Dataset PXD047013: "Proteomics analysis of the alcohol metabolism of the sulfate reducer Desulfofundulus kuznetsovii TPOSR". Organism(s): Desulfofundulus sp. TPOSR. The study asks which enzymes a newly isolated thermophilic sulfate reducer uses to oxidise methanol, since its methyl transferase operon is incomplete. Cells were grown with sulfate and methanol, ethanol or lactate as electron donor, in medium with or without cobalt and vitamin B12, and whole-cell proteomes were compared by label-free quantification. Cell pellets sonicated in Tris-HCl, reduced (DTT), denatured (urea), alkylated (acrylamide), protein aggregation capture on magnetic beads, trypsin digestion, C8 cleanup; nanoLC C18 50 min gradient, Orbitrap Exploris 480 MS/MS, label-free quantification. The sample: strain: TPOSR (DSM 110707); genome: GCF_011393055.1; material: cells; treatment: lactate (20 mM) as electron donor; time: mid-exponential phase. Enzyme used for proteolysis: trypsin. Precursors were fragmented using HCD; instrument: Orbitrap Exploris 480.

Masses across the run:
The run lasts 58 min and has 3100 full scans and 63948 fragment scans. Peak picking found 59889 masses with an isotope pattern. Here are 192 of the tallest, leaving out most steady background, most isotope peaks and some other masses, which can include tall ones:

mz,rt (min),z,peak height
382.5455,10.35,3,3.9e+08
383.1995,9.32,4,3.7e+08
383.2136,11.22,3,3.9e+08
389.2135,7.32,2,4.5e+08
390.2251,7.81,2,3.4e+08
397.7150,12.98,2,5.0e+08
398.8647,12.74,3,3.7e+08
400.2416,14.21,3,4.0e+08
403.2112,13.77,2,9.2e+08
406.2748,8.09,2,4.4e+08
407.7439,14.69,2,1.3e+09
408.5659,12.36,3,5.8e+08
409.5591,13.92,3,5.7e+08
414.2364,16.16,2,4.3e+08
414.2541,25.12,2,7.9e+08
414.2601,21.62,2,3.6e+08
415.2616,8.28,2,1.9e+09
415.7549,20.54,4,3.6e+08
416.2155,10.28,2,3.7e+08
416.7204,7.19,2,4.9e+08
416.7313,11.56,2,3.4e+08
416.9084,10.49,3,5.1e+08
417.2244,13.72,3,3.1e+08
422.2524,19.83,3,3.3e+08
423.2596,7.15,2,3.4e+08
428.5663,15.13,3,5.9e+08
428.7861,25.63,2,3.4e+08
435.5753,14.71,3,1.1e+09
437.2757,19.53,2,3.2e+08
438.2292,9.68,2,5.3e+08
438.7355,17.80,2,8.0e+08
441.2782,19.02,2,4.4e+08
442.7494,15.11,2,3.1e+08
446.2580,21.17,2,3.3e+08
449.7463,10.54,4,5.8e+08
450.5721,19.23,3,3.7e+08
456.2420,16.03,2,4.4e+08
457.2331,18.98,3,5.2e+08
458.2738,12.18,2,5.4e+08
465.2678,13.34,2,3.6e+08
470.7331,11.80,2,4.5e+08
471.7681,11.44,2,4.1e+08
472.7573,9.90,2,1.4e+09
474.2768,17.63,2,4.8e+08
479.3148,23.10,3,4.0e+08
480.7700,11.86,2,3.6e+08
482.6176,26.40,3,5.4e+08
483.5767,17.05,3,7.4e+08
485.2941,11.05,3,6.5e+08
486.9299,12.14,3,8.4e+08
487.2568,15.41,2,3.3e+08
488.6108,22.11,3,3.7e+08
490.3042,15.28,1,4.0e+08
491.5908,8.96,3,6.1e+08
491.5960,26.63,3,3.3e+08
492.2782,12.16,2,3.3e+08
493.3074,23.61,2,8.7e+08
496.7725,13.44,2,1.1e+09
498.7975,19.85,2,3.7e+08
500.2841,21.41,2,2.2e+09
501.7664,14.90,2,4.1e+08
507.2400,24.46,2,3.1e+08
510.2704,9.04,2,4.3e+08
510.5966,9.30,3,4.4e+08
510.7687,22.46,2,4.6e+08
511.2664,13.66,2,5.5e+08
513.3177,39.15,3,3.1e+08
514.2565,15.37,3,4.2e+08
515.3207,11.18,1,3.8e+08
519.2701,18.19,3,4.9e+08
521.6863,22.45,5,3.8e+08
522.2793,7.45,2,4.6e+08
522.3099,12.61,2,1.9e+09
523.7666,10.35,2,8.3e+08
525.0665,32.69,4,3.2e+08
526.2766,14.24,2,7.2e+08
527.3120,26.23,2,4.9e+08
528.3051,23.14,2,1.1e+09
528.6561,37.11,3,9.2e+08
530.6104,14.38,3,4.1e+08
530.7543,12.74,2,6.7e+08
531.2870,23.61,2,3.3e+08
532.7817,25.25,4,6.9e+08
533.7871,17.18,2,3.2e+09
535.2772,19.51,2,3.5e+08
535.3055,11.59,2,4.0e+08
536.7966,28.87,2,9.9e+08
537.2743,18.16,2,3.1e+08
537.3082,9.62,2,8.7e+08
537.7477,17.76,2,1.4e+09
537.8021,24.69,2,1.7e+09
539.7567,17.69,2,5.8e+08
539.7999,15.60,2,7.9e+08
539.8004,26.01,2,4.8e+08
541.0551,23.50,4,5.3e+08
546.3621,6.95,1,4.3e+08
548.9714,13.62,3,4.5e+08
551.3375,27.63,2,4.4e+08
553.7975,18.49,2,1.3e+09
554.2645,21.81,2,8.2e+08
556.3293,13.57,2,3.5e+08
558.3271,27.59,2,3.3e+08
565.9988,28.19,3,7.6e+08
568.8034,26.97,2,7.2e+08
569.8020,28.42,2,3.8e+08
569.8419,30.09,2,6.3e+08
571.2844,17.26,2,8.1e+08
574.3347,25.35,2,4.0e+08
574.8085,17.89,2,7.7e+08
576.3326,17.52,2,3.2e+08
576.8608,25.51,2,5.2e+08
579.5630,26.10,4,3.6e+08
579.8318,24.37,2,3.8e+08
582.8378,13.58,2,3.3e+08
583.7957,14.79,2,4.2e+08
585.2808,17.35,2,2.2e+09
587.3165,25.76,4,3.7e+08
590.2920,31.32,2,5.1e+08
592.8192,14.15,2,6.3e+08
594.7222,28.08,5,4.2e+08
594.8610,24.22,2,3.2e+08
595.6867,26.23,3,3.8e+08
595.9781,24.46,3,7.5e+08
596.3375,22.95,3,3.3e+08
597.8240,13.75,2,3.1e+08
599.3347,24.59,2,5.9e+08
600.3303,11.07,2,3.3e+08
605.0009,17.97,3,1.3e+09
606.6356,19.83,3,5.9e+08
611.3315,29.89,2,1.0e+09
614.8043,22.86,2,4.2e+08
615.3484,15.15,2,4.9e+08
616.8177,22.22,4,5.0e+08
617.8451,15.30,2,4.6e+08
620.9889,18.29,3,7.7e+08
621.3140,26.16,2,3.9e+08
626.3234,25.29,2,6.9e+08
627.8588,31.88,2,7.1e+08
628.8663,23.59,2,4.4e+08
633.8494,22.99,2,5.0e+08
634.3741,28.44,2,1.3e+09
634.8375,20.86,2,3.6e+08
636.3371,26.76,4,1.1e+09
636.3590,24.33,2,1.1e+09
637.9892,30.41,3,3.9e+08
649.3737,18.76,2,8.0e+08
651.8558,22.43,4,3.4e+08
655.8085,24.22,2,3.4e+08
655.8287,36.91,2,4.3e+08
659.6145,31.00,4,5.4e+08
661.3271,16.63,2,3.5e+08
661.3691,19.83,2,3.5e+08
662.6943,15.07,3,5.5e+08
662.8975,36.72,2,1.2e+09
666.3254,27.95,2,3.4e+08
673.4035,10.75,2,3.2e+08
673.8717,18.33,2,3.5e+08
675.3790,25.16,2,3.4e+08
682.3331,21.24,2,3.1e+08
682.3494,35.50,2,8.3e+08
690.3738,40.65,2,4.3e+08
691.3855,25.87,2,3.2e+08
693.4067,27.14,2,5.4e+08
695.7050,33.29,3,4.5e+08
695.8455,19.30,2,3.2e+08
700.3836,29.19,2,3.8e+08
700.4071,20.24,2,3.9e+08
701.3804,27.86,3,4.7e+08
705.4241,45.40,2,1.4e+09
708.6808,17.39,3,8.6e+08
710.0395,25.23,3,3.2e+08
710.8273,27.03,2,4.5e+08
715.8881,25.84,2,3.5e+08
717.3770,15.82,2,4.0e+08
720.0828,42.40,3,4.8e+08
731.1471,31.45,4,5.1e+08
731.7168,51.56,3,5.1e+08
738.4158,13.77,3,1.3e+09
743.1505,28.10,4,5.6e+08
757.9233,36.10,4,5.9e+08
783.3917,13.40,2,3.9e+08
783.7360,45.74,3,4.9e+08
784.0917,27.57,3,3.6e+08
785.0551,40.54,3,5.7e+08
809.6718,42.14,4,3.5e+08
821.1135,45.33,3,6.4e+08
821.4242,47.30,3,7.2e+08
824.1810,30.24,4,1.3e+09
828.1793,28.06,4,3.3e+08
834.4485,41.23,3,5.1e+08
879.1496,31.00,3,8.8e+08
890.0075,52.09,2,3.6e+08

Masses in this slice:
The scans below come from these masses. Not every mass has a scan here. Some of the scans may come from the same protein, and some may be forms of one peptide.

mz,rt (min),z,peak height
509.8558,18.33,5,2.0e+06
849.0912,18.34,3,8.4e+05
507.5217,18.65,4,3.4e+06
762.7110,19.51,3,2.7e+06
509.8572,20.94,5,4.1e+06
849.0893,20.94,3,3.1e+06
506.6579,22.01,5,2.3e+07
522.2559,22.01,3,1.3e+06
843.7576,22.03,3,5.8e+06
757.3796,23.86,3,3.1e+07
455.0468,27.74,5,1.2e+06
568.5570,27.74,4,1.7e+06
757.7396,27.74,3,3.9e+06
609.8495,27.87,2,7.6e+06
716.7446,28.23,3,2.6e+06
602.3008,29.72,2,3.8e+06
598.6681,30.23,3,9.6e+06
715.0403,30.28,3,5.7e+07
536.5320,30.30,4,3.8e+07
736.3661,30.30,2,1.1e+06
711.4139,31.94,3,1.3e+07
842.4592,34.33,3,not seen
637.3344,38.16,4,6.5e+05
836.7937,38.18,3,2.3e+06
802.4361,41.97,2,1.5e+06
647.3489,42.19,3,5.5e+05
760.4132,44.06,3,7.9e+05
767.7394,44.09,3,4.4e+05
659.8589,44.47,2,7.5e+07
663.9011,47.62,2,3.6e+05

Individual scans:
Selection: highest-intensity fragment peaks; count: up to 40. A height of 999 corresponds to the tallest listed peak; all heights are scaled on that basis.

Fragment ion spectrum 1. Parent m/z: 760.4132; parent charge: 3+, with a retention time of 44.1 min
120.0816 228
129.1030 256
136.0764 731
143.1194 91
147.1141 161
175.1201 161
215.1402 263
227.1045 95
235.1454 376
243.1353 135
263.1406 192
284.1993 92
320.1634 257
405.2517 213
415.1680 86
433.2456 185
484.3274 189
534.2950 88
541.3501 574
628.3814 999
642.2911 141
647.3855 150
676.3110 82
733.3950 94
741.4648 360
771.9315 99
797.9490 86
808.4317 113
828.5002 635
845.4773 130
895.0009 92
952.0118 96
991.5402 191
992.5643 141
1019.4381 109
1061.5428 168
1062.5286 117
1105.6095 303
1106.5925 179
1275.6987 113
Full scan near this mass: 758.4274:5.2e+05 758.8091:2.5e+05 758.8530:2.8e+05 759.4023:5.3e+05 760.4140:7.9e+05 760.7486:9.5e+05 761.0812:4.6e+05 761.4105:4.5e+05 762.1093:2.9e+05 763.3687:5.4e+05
Proposed peptides: {"YVGIITPEMGINYSLSGPVLR": "high"}
Fragment ions:
136.0764	imm. Y
175.1201	y1
215.1402	int(IT)
227.1045	int(PE)
235.1454	a2
263.1406	b2
284.1993	int(GII)
320.1634	b3
405.2517	a4
415.1680	int(PEMG)
433.2456	b4
484.3274	y4
541.3501	y5
628.3814	y6
642.2911	int(PEMGIN)
647.3855	b6
741.4648	y7
828.5002	y8
1061.5428	b10
1105.6095	y10
1275.6987	y12

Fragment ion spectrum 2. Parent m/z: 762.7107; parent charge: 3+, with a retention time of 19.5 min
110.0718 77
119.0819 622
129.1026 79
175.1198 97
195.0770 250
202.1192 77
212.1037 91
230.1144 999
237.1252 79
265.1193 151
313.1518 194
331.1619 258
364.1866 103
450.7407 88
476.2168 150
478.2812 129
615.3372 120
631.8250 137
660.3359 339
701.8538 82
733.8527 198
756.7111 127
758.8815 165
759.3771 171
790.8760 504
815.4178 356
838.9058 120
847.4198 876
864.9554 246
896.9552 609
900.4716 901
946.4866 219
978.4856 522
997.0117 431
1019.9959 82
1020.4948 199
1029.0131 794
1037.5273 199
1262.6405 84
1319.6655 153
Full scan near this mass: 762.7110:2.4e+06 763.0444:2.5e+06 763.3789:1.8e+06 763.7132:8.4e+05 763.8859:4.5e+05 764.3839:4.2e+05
Proposed peptides: {"TQTYVLNM[+15.9949]GPQHPSTHGVFR": "high"}
Fragment ions:
110.0718	imm. H
175.1198	y1
202.1192	a2
212.1037	b2-H2O
230.1144	b2
237.1252	int(TY-CO)
265.1193	int(TY)
313.1518	b3-H2O
331.1619	b3
364.1866	int(TYV)
450.7407	y8 2+
476.2168	b4-H2O
478.2812	y4
615.3372	y5
631.8250	y11 2+
660.3359	y12 2+
701.8538	y13-CH4SO 2+
733.8527	y13 2+
756.7111	prec-H2O 3+
758.8815	y14-CH4SO 2+
759.3771	y14-CH4SO 2+ isotope
790.8760	y14 2+
815.4178	y15-CH4SO 2+
838.9058	y15-NH3 2+
847.4198	y15 2+
864.9554	y16-CH4SO 2+
896.9552	y16 2+
900.4716	y8
946.4866	y17-CH4SO 2+
978.4856	y17 2+
997.0117	y18-CH4SO 2+
1019.9959	y18-H2O 2+
1020.4948	y9-NH3
1029.0131	y18 2+
1037.5273	y9
1262.6405	y11
1319.6655	y12

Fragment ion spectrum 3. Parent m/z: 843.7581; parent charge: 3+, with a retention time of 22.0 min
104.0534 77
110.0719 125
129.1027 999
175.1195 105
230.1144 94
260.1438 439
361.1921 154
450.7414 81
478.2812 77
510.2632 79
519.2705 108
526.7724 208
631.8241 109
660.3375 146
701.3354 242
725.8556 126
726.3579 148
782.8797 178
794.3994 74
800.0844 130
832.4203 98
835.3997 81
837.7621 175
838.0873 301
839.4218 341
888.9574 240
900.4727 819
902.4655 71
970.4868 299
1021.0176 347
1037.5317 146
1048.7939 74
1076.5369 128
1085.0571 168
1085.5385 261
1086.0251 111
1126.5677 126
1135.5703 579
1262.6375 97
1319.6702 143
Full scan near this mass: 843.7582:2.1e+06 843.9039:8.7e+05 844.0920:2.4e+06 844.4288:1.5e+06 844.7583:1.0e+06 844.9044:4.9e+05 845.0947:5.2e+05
Relative to scan 2, this peptide measures about 243.14 Da heavier. Shared peaks include scan 2's y4, y8, y8 2+, y9, y11, y11 2+, y12 and y12 2+.
Proposed peptides: {"MKTQTYVLNMGPQHPSTHGVFR": "high"}
Fragment ions:
104.0534	imm. M
110.0719	imm. H
175.1195	y1
230.1144	int(TQ)
260.1438	b2
361.1921	b3
450.7414	y8 2+
478.2812	y4
510.2632	y9-H2O 2+
519.2705	y9 2+
631.8241	y11 2+
660.3375	y12 2+
725.8556	y13 2+
726.3579	y13 2+ isotope
782.8797	y14 2+
835.3997	b7-NH3
837.7621	prec-H2O 3+
838.0873	prec-NH3 3+
839.4218	y15 2+
888.9574	y16 2+
900.4727	y8
970.4868	y17 2+
1021.0176	y18 2+
1037.5317	y9
1076.5369	y19-NH3 2+
1126.5677	y20-H2O 2+
1135.5703	y20 2+
1262.6375	y11
1319.6702	y12

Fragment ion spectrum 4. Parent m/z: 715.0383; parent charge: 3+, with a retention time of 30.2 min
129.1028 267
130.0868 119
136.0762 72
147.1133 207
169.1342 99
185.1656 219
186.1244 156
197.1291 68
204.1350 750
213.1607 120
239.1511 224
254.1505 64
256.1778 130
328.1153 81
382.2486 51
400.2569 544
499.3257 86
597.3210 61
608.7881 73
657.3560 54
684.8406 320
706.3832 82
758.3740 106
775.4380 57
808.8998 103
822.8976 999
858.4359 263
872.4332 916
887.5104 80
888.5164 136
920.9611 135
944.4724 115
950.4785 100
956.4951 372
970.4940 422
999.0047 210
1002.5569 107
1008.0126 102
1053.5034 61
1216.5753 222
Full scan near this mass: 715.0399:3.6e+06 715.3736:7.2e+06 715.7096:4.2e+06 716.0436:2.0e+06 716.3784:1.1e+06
Proposed peptides: {"VRPYGVYDRFDFEVPVGK": "high"}
Fragment ions:
129.1028	y1-H2O
130.0868	y1-NH3
136.0762	imm. Y
147.1133	y1
169.1342	int(VP-CO)
186.1244	y2-H2O
197.1291	int(VP)
204.1350	y2
239.1511	b2-NH3
254.1505	int(PVG)
256.1778	b2
382.2486	y4-H2O
400.2569	y4
499.3257	y5
597.3210	y10 2+
684.8406	b11 2+
758.3740	b12 2+
775.4380	y7
822.8976	b13 2+
872.4332	b14 2+
920.9611	b15 2+
944.4724	y16 2+
950.4785	b8
970.4940	b16 2+
999.0047	b17 2+

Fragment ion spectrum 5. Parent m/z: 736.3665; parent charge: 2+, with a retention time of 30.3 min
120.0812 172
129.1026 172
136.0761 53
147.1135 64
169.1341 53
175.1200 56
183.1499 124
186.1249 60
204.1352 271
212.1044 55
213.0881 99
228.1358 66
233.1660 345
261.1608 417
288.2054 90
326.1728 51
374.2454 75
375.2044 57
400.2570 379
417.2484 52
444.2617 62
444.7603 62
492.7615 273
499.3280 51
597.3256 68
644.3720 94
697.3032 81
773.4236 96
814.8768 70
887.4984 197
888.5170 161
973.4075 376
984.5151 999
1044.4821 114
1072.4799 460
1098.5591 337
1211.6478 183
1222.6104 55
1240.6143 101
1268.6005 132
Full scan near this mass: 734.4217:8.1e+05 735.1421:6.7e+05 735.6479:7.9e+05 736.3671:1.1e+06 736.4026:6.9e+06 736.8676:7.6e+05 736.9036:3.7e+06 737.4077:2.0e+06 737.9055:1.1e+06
Relative to scan 4, the neutral mass is about 671.37 Da lighter. The two peak together, so the shorter may have broken off the longer in the ion source. The peaks in common include that scan's y1, y2, y4, y5 and y10 2+.
Proposed peptides: {"YDRFDFEVPVGK": "high"}
Fragment ions:
120.0812	imm. F
129.1026	y1-H2O
136.0761	imm. Y
147.1135	y1
186.1249	y2-H2O
204.1352	y2
326.1728	int(EVP)
400.2570	y4
499.3280	y5
597.3256	y10 2+
697.3032	b5
973.4075	b7
1044.4821	a8
1072.4799	b8
1268.6005	b10

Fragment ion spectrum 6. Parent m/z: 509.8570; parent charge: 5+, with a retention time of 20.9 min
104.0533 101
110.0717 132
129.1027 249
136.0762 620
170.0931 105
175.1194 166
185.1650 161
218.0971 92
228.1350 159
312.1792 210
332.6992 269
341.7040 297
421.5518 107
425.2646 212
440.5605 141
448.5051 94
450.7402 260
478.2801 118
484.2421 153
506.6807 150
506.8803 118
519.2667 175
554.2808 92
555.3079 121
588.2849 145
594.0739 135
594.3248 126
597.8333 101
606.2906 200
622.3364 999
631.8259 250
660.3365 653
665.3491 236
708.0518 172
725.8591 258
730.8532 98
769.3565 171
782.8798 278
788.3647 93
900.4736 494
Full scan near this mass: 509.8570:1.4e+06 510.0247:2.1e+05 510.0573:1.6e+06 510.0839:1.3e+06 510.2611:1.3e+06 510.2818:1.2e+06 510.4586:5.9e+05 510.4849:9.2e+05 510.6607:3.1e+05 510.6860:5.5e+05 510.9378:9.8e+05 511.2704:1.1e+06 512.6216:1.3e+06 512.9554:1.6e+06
Relative to scan 3, this peptide measures about 16.00 Da heavier. The peaks in common include that scan's y4, y8, y8 2+, y9 2+, y11 2+, y12 2+, y13 2+ and y14 2+.
Proposed peptides: {"M[+15.9949]KTQTYVLNMGPQHPSTHGVFR": "fairly high"}
Fragment ions:
104.0533	imm. M
110.0717	imm. H
136.0762	imm. Y
175.1194	y1
228.1350	int(LN)
421.5518	y11 3+
440.5605	y12 3+
450.7402	y8 2+
478.2801	y4
484.2421	y13 3+
519.2667	y9 2+
588.2849	b5-H2O
606.2906	b5
631.8259	y11 2+
660.3365	y12 2+
725.8591	y13 2+
769.3565	b6
782.8798	y14 2+
900.4736	y8

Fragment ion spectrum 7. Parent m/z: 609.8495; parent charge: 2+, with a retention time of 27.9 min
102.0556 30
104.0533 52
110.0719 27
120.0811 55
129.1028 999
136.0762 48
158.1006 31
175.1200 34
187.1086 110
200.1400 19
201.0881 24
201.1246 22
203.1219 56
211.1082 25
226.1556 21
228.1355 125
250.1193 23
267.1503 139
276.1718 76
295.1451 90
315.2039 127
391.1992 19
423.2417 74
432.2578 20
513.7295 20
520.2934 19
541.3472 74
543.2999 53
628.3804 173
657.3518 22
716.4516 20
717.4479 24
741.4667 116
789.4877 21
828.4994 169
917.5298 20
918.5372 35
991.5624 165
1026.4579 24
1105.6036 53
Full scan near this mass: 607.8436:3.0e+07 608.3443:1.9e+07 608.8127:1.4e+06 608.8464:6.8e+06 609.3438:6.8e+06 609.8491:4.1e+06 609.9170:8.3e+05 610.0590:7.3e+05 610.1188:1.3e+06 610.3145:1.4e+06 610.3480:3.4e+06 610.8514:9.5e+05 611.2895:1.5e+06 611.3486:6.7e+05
Compared with scan 1, the neutral mass is about 1060.53 Da lighter. Recurring here: scan 1's y1, y5, y6, y7, y8 and y10.
Proposed peptides: {"INYSLSGPVLR": "high"}
Fragment ions:
136.0762	imm. Y
175.1200	y1
200.1400	a2
211.1082	b2-NH3
228.1355	b2
391.1992	b3
541.3472	y5
628.3804	y6
741.4667	y7
828.4994	y8
991.5624	y9
1105.6036	y10

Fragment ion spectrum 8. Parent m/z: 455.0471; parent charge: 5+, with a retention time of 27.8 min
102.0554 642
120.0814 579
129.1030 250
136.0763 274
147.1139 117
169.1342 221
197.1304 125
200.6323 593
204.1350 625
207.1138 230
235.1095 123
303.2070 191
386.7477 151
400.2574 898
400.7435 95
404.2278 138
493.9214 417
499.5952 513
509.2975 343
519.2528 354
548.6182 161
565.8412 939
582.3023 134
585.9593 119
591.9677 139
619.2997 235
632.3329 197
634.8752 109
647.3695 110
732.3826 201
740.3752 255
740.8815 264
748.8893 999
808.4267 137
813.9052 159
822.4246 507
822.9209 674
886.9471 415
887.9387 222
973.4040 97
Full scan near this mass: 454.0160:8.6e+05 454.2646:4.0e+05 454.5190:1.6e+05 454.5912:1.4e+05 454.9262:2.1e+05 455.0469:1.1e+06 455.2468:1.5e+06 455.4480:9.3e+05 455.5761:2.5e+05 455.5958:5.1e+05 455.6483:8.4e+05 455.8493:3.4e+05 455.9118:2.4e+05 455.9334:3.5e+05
Against scan 4, this peptide measures about 128.11 Da heavier. Recurring here: scan 4's y1, y2 and y4. Shifted by that mass, divided by the ion's charge: that scan's b11 2+ to 748.8893 (b12 2+ here), b12 2+ to 822.4246 (b13 2+ here), b13 2+ to 886.9471 (b14 2+ here).
Proposed peptides: {"KVRPYGVYDRFDFEVPVGK": "fairly high"}
Fragment ions:
102.0554	imm. E
120.0814	imm. F
129.1030	y1-H2O
136.0763	imm. Y
147.1139	y1
169.1342	int(VP-CO)
197.1304	int(VP)
200.6323	y4 2+
204.1350	y2
303.2070	y3
400.2574	y4
400.7435	b7 2+
499.5952	b12 3+
548.6182	b13 3+
740.3752	b12-NH3 2+
740.8815	b12-NH3 2+ isotope
748.8893	b12 2+
813.9052	b13-NH3 2+
822.4246	b13 2+
822.9209	b13 2+ isotope
886.9471	b14 2+

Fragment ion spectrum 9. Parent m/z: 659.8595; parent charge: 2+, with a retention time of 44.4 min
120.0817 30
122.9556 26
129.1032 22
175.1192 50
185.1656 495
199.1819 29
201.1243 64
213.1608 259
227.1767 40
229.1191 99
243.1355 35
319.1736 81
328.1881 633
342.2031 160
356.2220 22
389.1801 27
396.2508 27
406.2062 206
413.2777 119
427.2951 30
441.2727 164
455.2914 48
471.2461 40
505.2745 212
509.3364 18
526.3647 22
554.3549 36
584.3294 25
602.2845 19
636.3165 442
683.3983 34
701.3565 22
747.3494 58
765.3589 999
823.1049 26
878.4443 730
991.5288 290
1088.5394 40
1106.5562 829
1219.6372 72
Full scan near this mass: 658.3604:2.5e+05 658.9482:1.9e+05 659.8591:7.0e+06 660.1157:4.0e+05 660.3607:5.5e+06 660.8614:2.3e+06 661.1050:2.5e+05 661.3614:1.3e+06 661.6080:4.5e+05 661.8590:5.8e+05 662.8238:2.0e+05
Proposed peptides: {"VLDLLEMVSGSR": "high"}
Fragment ions:
175.1192	y1
185.1656	a2
199.1819	int(LL-CO)
201.1243	int(LD-CO)
213.1608	b2
227.1767	int(LL)
229.1191	int(LD)
243.1355	int(LE)
319.1736	y3
328.1881	b3
342.2031	int(LDL)
356.2220	int(LLE)
389.1801	y4-NH3
406.2062	y4
413.2777	a4
441.2727	b4
455.2914	int(LDLL)
471.2461	int(DLLE)
505.2745	y5
526.3647	a5
554.3549	b5
636.3165	y6
683.3983	b6
747.3494	y7-H2O
765.3589	y7
878.4443	y8
991.5288	y9
1088.5394	y10-H2O
1106.5562	y10
1219.6372	y11

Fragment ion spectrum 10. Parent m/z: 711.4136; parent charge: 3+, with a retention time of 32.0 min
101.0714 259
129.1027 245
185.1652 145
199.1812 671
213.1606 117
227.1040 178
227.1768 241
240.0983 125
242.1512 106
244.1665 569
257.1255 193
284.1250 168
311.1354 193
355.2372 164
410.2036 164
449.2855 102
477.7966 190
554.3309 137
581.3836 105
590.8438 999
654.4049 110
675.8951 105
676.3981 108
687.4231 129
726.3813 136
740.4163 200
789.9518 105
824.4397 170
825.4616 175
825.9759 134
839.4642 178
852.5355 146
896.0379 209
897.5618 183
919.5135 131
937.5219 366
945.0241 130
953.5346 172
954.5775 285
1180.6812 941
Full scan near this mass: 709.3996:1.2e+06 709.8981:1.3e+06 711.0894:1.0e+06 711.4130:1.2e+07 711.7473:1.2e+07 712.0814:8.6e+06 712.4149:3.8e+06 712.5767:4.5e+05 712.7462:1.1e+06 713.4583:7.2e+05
Proposed peptides: {"IIQQAVEGLPEGPIMAKIPK": "high"}
Fragment ions:
101.0714	imm. Q
129.1027	y1-H2O
199.1812	a2
227.1040	int(PE)
227.1768	b2
242.1512	int(IQ)
244.1665	y2
257.1255	int(QQ)
284.1250	int(PEG)
355.2372	b3
449.2855	y8 2+
477.7966	y9 2+
554.3309	b5
590.8438	y11 2+
654.4049	int(PIMAKI)
675.8951	y13 2+
676.3981	y13 2+ isotope
687.4231	y6
740.4163	y14 2+
789.9518	y15 2+
825.4616	y16 2+
839.4642	b8
897.5618	y8
945.0241	b18 2+
953.5346	y18 2+
954.5775	y9
1180.6812	y11

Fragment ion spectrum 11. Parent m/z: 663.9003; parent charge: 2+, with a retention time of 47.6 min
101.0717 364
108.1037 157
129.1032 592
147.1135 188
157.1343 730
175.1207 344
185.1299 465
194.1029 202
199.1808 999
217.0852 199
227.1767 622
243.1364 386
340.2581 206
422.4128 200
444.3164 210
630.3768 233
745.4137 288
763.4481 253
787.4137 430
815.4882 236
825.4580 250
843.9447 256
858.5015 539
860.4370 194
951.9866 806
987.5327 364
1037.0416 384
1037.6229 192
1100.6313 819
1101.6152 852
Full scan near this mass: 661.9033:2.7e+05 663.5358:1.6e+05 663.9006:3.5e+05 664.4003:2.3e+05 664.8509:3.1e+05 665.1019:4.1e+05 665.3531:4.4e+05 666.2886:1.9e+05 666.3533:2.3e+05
Proposed peptides: {"IILELDGEVVVK": "high"}
Fragment ions:
129.1032	y1-H2O
147.1135	y1
199.1808	a2
227.1767	b2
340.2581	b3
444.3164	y4
630.3768	y6
745.4137	y7
858.5015	y8
987.5327	y9
1100.6313	y10

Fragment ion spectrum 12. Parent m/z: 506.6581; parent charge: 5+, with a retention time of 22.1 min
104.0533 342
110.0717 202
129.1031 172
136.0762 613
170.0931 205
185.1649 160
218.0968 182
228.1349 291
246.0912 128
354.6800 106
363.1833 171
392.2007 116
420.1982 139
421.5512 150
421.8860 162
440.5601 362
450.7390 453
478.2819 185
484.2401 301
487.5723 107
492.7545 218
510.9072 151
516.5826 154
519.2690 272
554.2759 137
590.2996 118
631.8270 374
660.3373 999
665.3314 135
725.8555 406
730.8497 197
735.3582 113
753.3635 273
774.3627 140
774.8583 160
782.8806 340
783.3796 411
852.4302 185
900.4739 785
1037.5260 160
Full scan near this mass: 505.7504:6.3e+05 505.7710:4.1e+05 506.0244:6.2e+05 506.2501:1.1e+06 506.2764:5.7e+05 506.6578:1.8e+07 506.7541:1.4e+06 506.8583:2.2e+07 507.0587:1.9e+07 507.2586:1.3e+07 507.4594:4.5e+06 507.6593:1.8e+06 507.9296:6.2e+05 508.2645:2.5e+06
The same neutral mass as scan 3, at another charge and at about the same time. The peaks in common include scan 3's y8, y8 2+, y9, y9 2+, y11 2+, y12 2+, y13 2+ and y14 2+.
Proposed peptides: {"MKTQTYVLNMGPQHPSTHGVFR": "fairly high"}
Fragment ions:
104.0533	imm. M
110.0717	imm. H
136.0762	imm. Y
218.0968	int(NM-CO)
228.1349	int(LN)
246.0912	int(NM)
420.1982	int(GPQH)
421.5512	y11 3+
421.8860	y11 3+ isotope
440.5601	y12 3+
450.7390	y8 2+
478.2819	y4
484.2401	y13 3+
519.2690	y9 2+
590.2996	b5
631.8270	y11 2+
660.3373	y12 2+
725.8555	y13 2+
735.3582	b6-H2O
753.3635	b6
774.3627	y14-NH3 2+
774.8583	y14-NH3 2+ isotope
782.8806	y14 2+
783.3796	y14 2+ isotope
852.4302	b7
900.4739	y8
1037.5260	y9

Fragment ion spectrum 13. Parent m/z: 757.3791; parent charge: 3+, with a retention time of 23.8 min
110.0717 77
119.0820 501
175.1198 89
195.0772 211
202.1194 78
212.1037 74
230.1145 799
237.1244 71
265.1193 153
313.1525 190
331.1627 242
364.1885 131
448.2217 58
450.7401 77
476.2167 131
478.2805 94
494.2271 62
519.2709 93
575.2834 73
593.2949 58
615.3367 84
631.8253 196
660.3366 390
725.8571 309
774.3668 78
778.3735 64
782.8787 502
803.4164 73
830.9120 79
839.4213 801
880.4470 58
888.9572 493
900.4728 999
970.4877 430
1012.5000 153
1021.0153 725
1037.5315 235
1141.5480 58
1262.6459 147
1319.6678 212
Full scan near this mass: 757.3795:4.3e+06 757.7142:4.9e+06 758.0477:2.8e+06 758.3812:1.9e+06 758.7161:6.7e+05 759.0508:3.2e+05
Relative to scan 2, the neutral mass is about 15.99 Da lighter. Shared peaks include that scan's y5, y8, y8 2+, y9, y11, y11 2+, y12 and y12 2+. Shifted by that mass, divided by the ion's charge: scan 2's y13 2+ to 725.8571, y14 2+ to 782.8787, y15 2+ to 839.4213, y16 2+ to 888.9572, y17 2+ to 970.4877.
Proposed peptides: {"TQTYVLNMGPQHPSTHGVFR": "high"}
Fragment ions:
110.0717	imm. H
175.1198	y1
202.1194	a2
212.1037	b2-H2O
230.1145	b2
237.1244	int(TY-CO)
265.1193	int(TY)
313.1525	b3-H2O
331.1627	b3
364.1885	int(TYV)
450.7401	y8 2+
476.2167	b4-H2O
478.2805	y4
494.2271	b4
519.2709	y9 2+
575.2834	b5-H2O
593.2949	b5
615.3367	y5
631.8253	y11 2+
660.3366	y12 2+
725.8571	y13 2+
774.3668	y14-NH3 2+
782.8787	y14 2+
803.4164	y7
830.9120	y15-NH3 2+
839.4213	y15 2+
880.4470	y16-NH3 2+
888.9572	y16 2+
900.4728	y8
970.4877	y17 2+
1012.5000	y18-NH3 2+
1021.0153	y18 2+
1037.5315	y9
1262.6459	y11
1319.6678	y12

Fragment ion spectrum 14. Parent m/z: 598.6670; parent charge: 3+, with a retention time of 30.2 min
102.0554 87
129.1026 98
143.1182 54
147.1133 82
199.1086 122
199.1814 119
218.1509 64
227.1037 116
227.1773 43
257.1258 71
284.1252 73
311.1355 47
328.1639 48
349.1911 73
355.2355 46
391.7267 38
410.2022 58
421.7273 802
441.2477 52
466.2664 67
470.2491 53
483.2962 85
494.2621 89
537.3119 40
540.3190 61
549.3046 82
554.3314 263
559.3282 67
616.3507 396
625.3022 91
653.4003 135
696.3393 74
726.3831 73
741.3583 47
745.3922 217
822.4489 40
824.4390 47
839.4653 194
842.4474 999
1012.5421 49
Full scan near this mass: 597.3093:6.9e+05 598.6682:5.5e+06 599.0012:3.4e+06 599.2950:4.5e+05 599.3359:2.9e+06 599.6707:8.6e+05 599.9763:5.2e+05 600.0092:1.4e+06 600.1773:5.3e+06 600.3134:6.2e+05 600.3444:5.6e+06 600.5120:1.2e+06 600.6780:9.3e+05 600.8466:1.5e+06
Compared with scan 10, the neutral mass is about 338.24 Da lighter. Shared peaks include scan 10's b2, b3, b5 and b8. Moved by the same mass, divided by the ion's charge: that scan's y6 to 349.1911 (y3 here), y8 to 559.3282 (y5 here), y9 to 616.3507 (y6 here), y11 to 842.4474 (y8 here), y11 2+ to 421.7273 (y8 2+ here).
Proposed peptides: {"IIQQAVEGLPEGPIMAK": "high"}
Fragment ions:
102.0554	imm. E
129.1026	y1-H2O
147.1133	y1
199.1086	int(PE-CO)
199.1814	a2
218.1509	y2
227.1037	int(PE)
227.1773	b2
257.1258	int(QQ)
284.1252	int(PEG)
328.1639	int(QQA)
349.1911	y3
355.2355	b3
421.7273	y8 2+
441.2477	int(IQQA)
466.2664	b4-NH3
483.2962	b4
494.2621	int(PEGPI)
554.3314	b5
559.3282	y5
616.3507	y6
625.3022	int(PEGPIM)
653.4003	b6
745.3922	y7
824.4390	y8-H2O
839.4653	b8
842.4474	y8

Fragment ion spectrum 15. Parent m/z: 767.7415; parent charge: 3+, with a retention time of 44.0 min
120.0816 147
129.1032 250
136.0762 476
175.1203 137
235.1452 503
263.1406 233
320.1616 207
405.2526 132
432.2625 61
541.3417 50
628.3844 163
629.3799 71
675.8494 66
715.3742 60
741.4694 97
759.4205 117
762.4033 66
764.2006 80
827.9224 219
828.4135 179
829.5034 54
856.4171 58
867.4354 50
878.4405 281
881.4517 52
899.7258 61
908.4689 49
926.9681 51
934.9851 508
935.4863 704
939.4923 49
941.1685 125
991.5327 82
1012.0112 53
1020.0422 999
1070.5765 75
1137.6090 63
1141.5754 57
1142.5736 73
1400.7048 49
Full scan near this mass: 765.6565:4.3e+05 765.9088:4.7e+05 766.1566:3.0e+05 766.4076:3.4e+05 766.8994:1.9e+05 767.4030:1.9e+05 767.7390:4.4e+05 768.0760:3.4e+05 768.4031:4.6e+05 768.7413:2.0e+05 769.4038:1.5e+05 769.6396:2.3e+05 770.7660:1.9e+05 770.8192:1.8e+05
Proposed peptides: {"YVGIITPEMGINYSLSGPVLR plus a sodium ion in place of a proton (+21.982 Da), site not determined": "low"}
Fragment ions:
136.0762	imm. Y
175.1203	y1
235.1452	a2
263.1406	b2
320.1616	b3
541.3417	y5
628.3844	y6
629.3799	b6-H2O
741.4694	y7
827.9224	y15 2+
878.4405	y16 2+
934.9851	y17 2+
935.4863	y17 2+ isotope
991.5327	y18 2+
1020.0422	y19 2+

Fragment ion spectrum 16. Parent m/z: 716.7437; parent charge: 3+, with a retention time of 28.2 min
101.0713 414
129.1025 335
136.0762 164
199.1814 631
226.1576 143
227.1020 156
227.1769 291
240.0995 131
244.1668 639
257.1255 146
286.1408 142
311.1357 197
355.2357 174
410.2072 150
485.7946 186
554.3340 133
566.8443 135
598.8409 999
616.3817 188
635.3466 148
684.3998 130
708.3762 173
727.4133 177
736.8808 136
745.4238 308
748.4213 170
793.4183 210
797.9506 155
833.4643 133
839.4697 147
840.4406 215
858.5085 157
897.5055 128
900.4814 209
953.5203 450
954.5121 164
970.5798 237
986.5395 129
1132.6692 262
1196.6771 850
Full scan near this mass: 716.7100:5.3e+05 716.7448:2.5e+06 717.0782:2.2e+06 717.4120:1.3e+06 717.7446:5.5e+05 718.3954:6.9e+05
Compared with scan 10, this peptide measures about 15.99 Da heavier. Shared peaks include scan 10's b2, b3, b5, b8 and y2. Shifted by that mass, divided by the ion's charge: that scan's y9 to 970.5798, y9 2+ to 485.7946, y11 to 1196.6771, y11 2+ to 598.8409, y14 2+ to 748.4213.
Proposed peptides: {"IIQQAVEGLPEGPIM[+15.9949]AKIPK": "fairly high"}
Fragment ions:
101.0713	imm. Q
129.1025	y1-H2O
199.1814	a2
226.1576	y2-H2O
227.1020	int(PE)
227.1769	b2
244.1668	y2
257.1255	int(QQ)
286.1408	int(VEG)
355.2357	b3
485.7946	y9 2+
554.3340	b5
566.8443	y11-CH4SO 2+
598.8409	y11 2+
748.4213	y14 2+
797.9506	y15 2+
833.4643	y16 2+
839.4697	b8
897.5055	y17 2+
970.5798	y9
1196.6771	y11

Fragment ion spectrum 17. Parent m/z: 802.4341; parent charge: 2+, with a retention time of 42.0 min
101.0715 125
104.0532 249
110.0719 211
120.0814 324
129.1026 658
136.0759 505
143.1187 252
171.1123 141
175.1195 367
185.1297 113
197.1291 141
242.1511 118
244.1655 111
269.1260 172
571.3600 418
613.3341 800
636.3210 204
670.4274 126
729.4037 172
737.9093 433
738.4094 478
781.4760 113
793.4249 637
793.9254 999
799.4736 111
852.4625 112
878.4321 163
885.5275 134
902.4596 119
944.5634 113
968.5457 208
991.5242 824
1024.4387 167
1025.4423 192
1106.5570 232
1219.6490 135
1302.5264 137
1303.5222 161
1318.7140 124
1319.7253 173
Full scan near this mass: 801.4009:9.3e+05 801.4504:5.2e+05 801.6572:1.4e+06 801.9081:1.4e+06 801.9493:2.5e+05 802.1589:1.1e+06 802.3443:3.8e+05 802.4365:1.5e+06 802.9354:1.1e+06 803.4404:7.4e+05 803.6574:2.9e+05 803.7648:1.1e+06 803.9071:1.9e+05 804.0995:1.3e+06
Relative to scan 9, this peptide measures about 285.15 Da heavier. The peaks in common include scan 9's y1, y6, y8, y9, y10 and y11. Moved by the same mass: that scan's b3 to 613.3341 (b5 here), b6 to 968.5457 (b8 here).
Proposed peptides: {"ERVLDLLEMVSGSR": "high"}
Fragment ions:
104.0532	imm. M
175.1195	y1
269.1260	b2-NH3
613.3341	b5
636.3210	y6
729.4037	y13-NH3 2+
737.9093	y13 2+
738.4094	y13 2+ isotope
793.4249	prec-H2O 2+
793.9254	prec-NH3 2+
878.4321	y8
968.5457	b8
991.5242	y9
1106.5570	y10
1219.6490	y11
1318.7140	y12
1319.7253	y12 isotope

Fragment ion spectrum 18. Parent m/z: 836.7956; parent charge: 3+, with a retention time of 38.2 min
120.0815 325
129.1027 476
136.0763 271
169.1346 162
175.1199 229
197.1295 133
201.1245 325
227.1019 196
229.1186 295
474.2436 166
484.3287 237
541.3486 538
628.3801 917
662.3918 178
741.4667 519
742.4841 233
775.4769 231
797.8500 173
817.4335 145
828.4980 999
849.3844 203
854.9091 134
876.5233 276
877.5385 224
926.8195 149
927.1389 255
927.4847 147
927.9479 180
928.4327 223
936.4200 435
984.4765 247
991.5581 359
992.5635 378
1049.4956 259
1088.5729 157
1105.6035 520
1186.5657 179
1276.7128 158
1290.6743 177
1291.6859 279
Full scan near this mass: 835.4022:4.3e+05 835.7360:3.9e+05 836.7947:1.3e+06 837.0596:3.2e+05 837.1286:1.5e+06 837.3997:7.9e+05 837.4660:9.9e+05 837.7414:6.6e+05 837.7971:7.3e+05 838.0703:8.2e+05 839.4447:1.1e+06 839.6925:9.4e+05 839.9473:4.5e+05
Against scan 1, the neutral mass is about 229.15 Da heavier. The peaks in common include that scan's y1, y4, y5, y6, y7, y8 and y10. Moved by the same mass: that scan's b4 to 662.3918 (b6 here), b6 to 876.5233 (b8 here), b10 to 1290.6743 (b12 here).
Proposed peptides: {"TKYVGIITPEMGINYSLSGPVLR": "high"}
Fragment ions:
136.0763	imm. Y
169.1346	int(PV-CO)
175.1199	y1
197.1295	int(PV)
201.1245	int(SL)
227.1019	int(PE)
484.3287	y4
541.3486	y5
628.3801	y6
662.3918	b6
741.4667	y7
775.4769	b7
828.4980	y8
876.5233	b8
991.5581	y9
992.5635	y9 isotope
1088.5729	y10-NH3
1105.6035	y10
1290.6743	b12
1291.6859	b12 isotope
Probably co-isolated: VENAELFLYNMHISPYDQGNR (3+, m/z 837.41): b2 229.1186, y4 474.2436, y7 849.3844, y8 936.4200, y10 1186.5657

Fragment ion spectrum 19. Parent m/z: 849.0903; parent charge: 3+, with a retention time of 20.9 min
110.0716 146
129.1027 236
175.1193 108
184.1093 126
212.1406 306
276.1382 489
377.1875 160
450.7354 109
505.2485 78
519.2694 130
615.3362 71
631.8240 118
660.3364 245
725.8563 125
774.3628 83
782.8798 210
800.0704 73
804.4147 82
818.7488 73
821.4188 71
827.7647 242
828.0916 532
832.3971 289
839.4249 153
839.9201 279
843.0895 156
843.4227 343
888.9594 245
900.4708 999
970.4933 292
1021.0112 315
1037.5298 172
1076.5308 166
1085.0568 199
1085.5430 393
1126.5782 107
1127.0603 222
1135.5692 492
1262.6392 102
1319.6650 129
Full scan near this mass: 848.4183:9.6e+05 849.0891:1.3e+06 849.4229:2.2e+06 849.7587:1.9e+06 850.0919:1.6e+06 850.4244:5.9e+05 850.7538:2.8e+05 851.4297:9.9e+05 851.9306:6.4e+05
The same neutral mass as scan 6, in a different charge state and at about the same time. The peaks in common include that scan's y1, y8, y8 2+, y9 2+, y11 2+, y12 2+, y13 2+ and y14 2+.
Proposed peptides: {"M[+15.9949]KTQTYVLNMGPQHPSTHGVFR": "high"}
Fragment ions:
110.0716	imm. H
175.1193	y1
212.1406	b2-CH4SO
276.1382	b2
377.1875	b3
450.7354	y8 2+
505.2485	b4
519.2694	y9 2+
615.3362	y5
631.8240	y11 2+
660.3364	y12 2+
725.8563	y13 2+
774.3628	y14-NH3 2+
782.8798	y14 2+
839.4249	y15 2+
839.9201	y15 2+ isotope
843.0895	prec-H2O 3+
843.4227	prec-NH3 3+
888.9594	y16 2+
900.4708	y8
970.4933	y17 2+
1021.0112	y18 2+
1037.5298	y9
1076.5308	y19-NH3 2+
1127.0603	y20-NH3 2+
1135.5692	y20 2+
1262.6392	y11
1319.6650	y12

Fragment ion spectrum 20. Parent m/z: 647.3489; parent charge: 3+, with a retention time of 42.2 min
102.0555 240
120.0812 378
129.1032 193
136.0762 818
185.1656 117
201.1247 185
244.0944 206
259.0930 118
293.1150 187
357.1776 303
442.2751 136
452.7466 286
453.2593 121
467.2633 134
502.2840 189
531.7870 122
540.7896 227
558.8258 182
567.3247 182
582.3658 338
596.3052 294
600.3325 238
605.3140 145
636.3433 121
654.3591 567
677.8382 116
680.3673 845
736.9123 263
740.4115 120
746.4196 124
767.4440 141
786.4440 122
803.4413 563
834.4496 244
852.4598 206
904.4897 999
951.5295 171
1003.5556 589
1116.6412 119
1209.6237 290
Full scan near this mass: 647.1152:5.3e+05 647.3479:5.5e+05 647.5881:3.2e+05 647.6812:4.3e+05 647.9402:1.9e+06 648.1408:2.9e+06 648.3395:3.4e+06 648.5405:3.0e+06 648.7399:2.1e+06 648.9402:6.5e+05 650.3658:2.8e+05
Proposed peptides: {"IGGVADDLPPEFFPPLQK": "low"}
Fragment ions:
102.0555	imm. E
120.0812	imm. F
129.1032	y1-H2O
582.3658	y5
600.3325	y10 2+

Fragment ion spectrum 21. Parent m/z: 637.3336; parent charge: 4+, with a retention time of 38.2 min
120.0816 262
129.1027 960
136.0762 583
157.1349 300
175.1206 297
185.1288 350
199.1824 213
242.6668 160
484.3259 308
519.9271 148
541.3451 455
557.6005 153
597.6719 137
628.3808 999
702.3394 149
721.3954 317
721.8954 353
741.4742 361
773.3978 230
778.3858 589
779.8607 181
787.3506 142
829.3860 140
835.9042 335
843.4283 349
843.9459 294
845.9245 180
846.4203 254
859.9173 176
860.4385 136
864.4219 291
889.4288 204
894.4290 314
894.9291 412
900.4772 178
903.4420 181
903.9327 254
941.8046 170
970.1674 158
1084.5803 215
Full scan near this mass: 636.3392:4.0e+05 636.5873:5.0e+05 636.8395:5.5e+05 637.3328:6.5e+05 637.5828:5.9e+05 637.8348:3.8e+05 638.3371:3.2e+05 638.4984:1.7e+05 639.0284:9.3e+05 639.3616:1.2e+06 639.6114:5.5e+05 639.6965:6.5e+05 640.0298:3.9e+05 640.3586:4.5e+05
Proposed peptides: {"TKYVGIITPEMGINYSLSGPVLR, carrying a calcium ion in place of two protons (+37.947 Da) at an undetermined site": "low"}
Fragment ions:
136.0762	imm. Y
175.1206	y1
242.6668	y4 2+
484.3259	y4
541.3451	y5
628.3808	y6
741.4742	y7
778.3858	b14 2+
835.9042	y15 2+
859.9173	b15 2+
894.4290	b16-H2O 2+
894.9291	b16-NH3 2+
903.4420	b16 2+

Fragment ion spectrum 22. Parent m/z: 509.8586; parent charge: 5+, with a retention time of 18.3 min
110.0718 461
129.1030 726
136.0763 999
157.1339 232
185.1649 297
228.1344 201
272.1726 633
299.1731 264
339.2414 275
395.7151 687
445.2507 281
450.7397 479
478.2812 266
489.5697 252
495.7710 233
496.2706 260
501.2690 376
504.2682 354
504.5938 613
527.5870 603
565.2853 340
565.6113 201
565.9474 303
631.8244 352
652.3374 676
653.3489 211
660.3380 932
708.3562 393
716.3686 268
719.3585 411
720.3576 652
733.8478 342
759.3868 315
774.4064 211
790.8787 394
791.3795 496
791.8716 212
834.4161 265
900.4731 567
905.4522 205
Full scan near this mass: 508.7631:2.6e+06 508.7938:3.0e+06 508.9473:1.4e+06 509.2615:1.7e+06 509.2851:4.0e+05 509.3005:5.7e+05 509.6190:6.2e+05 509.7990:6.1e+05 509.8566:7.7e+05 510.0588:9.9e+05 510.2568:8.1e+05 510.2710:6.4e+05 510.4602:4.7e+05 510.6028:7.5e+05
The same neutral mass as scan 19, at another charge, but 3 min earlier. A modification may sit on another residue here, which would move the fragments between the two sites. The peaks in common include scan 19's y8, y8 2+, y11 2+ and y12 2+.
Proposed peptides: {"MKTQTYVLNM[+15.9949]GPQHPSTHGVFR": "fairly high"}
Fragment ions:
110.0718	imm. H
136.0763	imm. Y
450.7397	y8 2+
478.2812	y4
489.5697	y13 3+
527.5870	y14 3+
565.2853	y15 3+
631.8244	y11 2+
660.3380	y12 2+
733.8478	y13 2+
790.8787	y14 2+
791.3795	y14 2+ isotope
834.4161	b7-H2O
900.4731	y8

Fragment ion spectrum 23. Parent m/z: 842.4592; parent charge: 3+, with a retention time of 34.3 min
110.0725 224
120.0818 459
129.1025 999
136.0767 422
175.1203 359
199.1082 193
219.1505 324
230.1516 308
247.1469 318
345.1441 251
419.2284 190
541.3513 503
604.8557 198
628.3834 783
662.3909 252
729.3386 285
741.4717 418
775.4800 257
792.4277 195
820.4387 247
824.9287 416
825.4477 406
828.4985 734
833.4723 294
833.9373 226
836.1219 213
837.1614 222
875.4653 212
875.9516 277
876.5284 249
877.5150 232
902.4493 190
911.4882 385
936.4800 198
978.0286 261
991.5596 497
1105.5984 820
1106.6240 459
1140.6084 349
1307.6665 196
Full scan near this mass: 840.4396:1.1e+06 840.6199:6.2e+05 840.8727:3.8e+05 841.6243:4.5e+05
Proposed peptides: {"TKYVGIITPEM[+15.9949]GINYSLSGPVLR with an M+1 precursor": "fairly high"}
Fragment ions:
136.0767	imm. Y
175.1203	y1
199.1082	int(TP)
230.1516	b2
541.3513	y5
628.3834	y6
662.3909	b6
741.4717	y7
775.4800	b7
824.9287	y15 2+
828.4985	y8
836.1219	prec-H2O 3+
875.4653	y16 2+
876.5284	b8
991.5596	y9
1105.5984	y10

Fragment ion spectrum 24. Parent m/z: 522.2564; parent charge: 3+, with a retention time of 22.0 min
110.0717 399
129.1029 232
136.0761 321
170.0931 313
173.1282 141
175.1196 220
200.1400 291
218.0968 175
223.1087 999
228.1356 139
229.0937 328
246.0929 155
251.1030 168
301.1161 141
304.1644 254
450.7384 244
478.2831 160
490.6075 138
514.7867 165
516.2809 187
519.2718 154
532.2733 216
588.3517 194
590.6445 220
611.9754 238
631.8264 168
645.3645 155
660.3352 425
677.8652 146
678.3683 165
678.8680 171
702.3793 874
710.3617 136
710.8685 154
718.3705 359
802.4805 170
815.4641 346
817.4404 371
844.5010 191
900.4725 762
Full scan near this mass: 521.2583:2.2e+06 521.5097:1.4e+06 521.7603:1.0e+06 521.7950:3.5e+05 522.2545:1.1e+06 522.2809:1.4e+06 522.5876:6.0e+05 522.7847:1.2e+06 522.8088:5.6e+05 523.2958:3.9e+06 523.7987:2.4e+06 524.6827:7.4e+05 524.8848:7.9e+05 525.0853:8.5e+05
Relative to scan 13, the neutral mass is about 705.37 Da lighter. The peaks in common include scan 13's y1, y4, y8, y8 2+, y9 2+, y11 2+ and y12 2+.
Proposed peptides: {"NMGPQHPSTHGVFR": "fairly high"}
Fragment ions:
110.0717	imm. H
175.1196	y1
218.0968	a2
246.0929	b2
304.1644	int(GVF)
450.7384	y8 2+
478.2831	y4
519.2718	y9 2+
631.8264	y11 2+
660.3352	y12 2+
900.4725	y8

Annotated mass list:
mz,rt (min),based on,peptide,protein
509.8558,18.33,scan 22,MKTQTYVLNM[+15.9949]GPQHPSTHGVFR,nuoD
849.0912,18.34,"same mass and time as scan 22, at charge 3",MKTQTYVLNM[+15.9949]GPQHPSTHGVFR,nuoD
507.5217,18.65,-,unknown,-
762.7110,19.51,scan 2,TQTYVLNM[+15.9949]GPQHPSTHGVFR,nuoD
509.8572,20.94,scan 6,M[+15.9949]KTQTYVLNMGPQHPSTHGVFR,nuoD
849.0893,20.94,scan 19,M[+15.9949]KTQTYVLNMGPQHPSTHGVFR,nuoD
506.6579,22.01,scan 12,MKTQTYVLNMGPQHPSTHGVFR,nuoD
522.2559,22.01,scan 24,NMGPQHPSTHGVFR,nuoD
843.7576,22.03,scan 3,MKTQTYVLNMGPQHPSTHGVFR,nuoD
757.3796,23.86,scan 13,TQTYVLNMGPQHPSTHGVFR,nuoD
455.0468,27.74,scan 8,KVRPYGVYDRFDFEVPVGK,nuoD
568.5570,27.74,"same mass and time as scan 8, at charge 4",KVRPYGVYDRFDFEVPVGK,nuoD
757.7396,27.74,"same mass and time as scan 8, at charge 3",KVRPYGVYDRFDFEVPVGK,nuoD
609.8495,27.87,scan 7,INYSLSGPVLR,nuoD
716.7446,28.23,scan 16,IIQQAVEGLPEGPIM[+15.9949]AKIPK,nuoD
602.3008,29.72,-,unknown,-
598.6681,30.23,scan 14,IIQQAVEGLPEGPIMAK,nuoD
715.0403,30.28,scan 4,VRPYGVYDRFDFEVPVGK,nuoD
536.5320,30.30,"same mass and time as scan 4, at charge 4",VRPYGVYDRFDFEVPVGK,nuoD
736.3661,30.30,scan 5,YDRFDFEVPVGK,nuoD
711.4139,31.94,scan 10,IIQQAVEGLPEGPIMAKIPK,nuoD
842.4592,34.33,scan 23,TKYVGIITPEM[+15.9949]GINYSLSGPVLR with an M+1 precursor,nuoD
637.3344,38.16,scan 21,"TKYVGIITPEMGINYSLSGPVLR, carrying a calcium ion in place of two protons (+37.947 Da) at an undetermined site (only a guess)","nuoD, if the peptide is right"
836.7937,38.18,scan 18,TKYVGIITPEMGINYSLSGPVLR,nuoD
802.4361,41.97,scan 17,ERVLDLLEMVSGSR,nuoD
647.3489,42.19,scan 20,IGGVADDLPPEFFPPLQK (uncertain),"nuoD, if the peptide is right"
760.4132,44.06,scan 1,YVGIITPEMGINYSLSGPVLR,nuoD
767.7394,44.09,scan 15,YVGIITPEMGINYSLSGPVLR with a sodium ion in place of a proton (+21.982 Da) (unlocalised) (only a guess),"nuoD, if the peptide is right"
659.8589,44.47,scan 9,VLDLLEMVSGSR,nuoD
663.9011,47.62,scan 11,IILELDGEVVVK,nuoD

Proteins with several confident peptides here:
- Scans 1, 2, 3, 4, 5, 6, 7, 8, 9, 10, 11, 12, 13, 14, 16, 17, 18, 19, 22, 23 and 24: 14 peptides of NADH-quinone oxidoreductase subunit D (nuoD, A0A1M6KVT4, Desulfofundulus thermosubterraneus). These scans cover residues 1-34, 134-147, 198-220, 230-248 and 269-288 of its 364 residues. Scans 15, 20 and 21 may belong here too.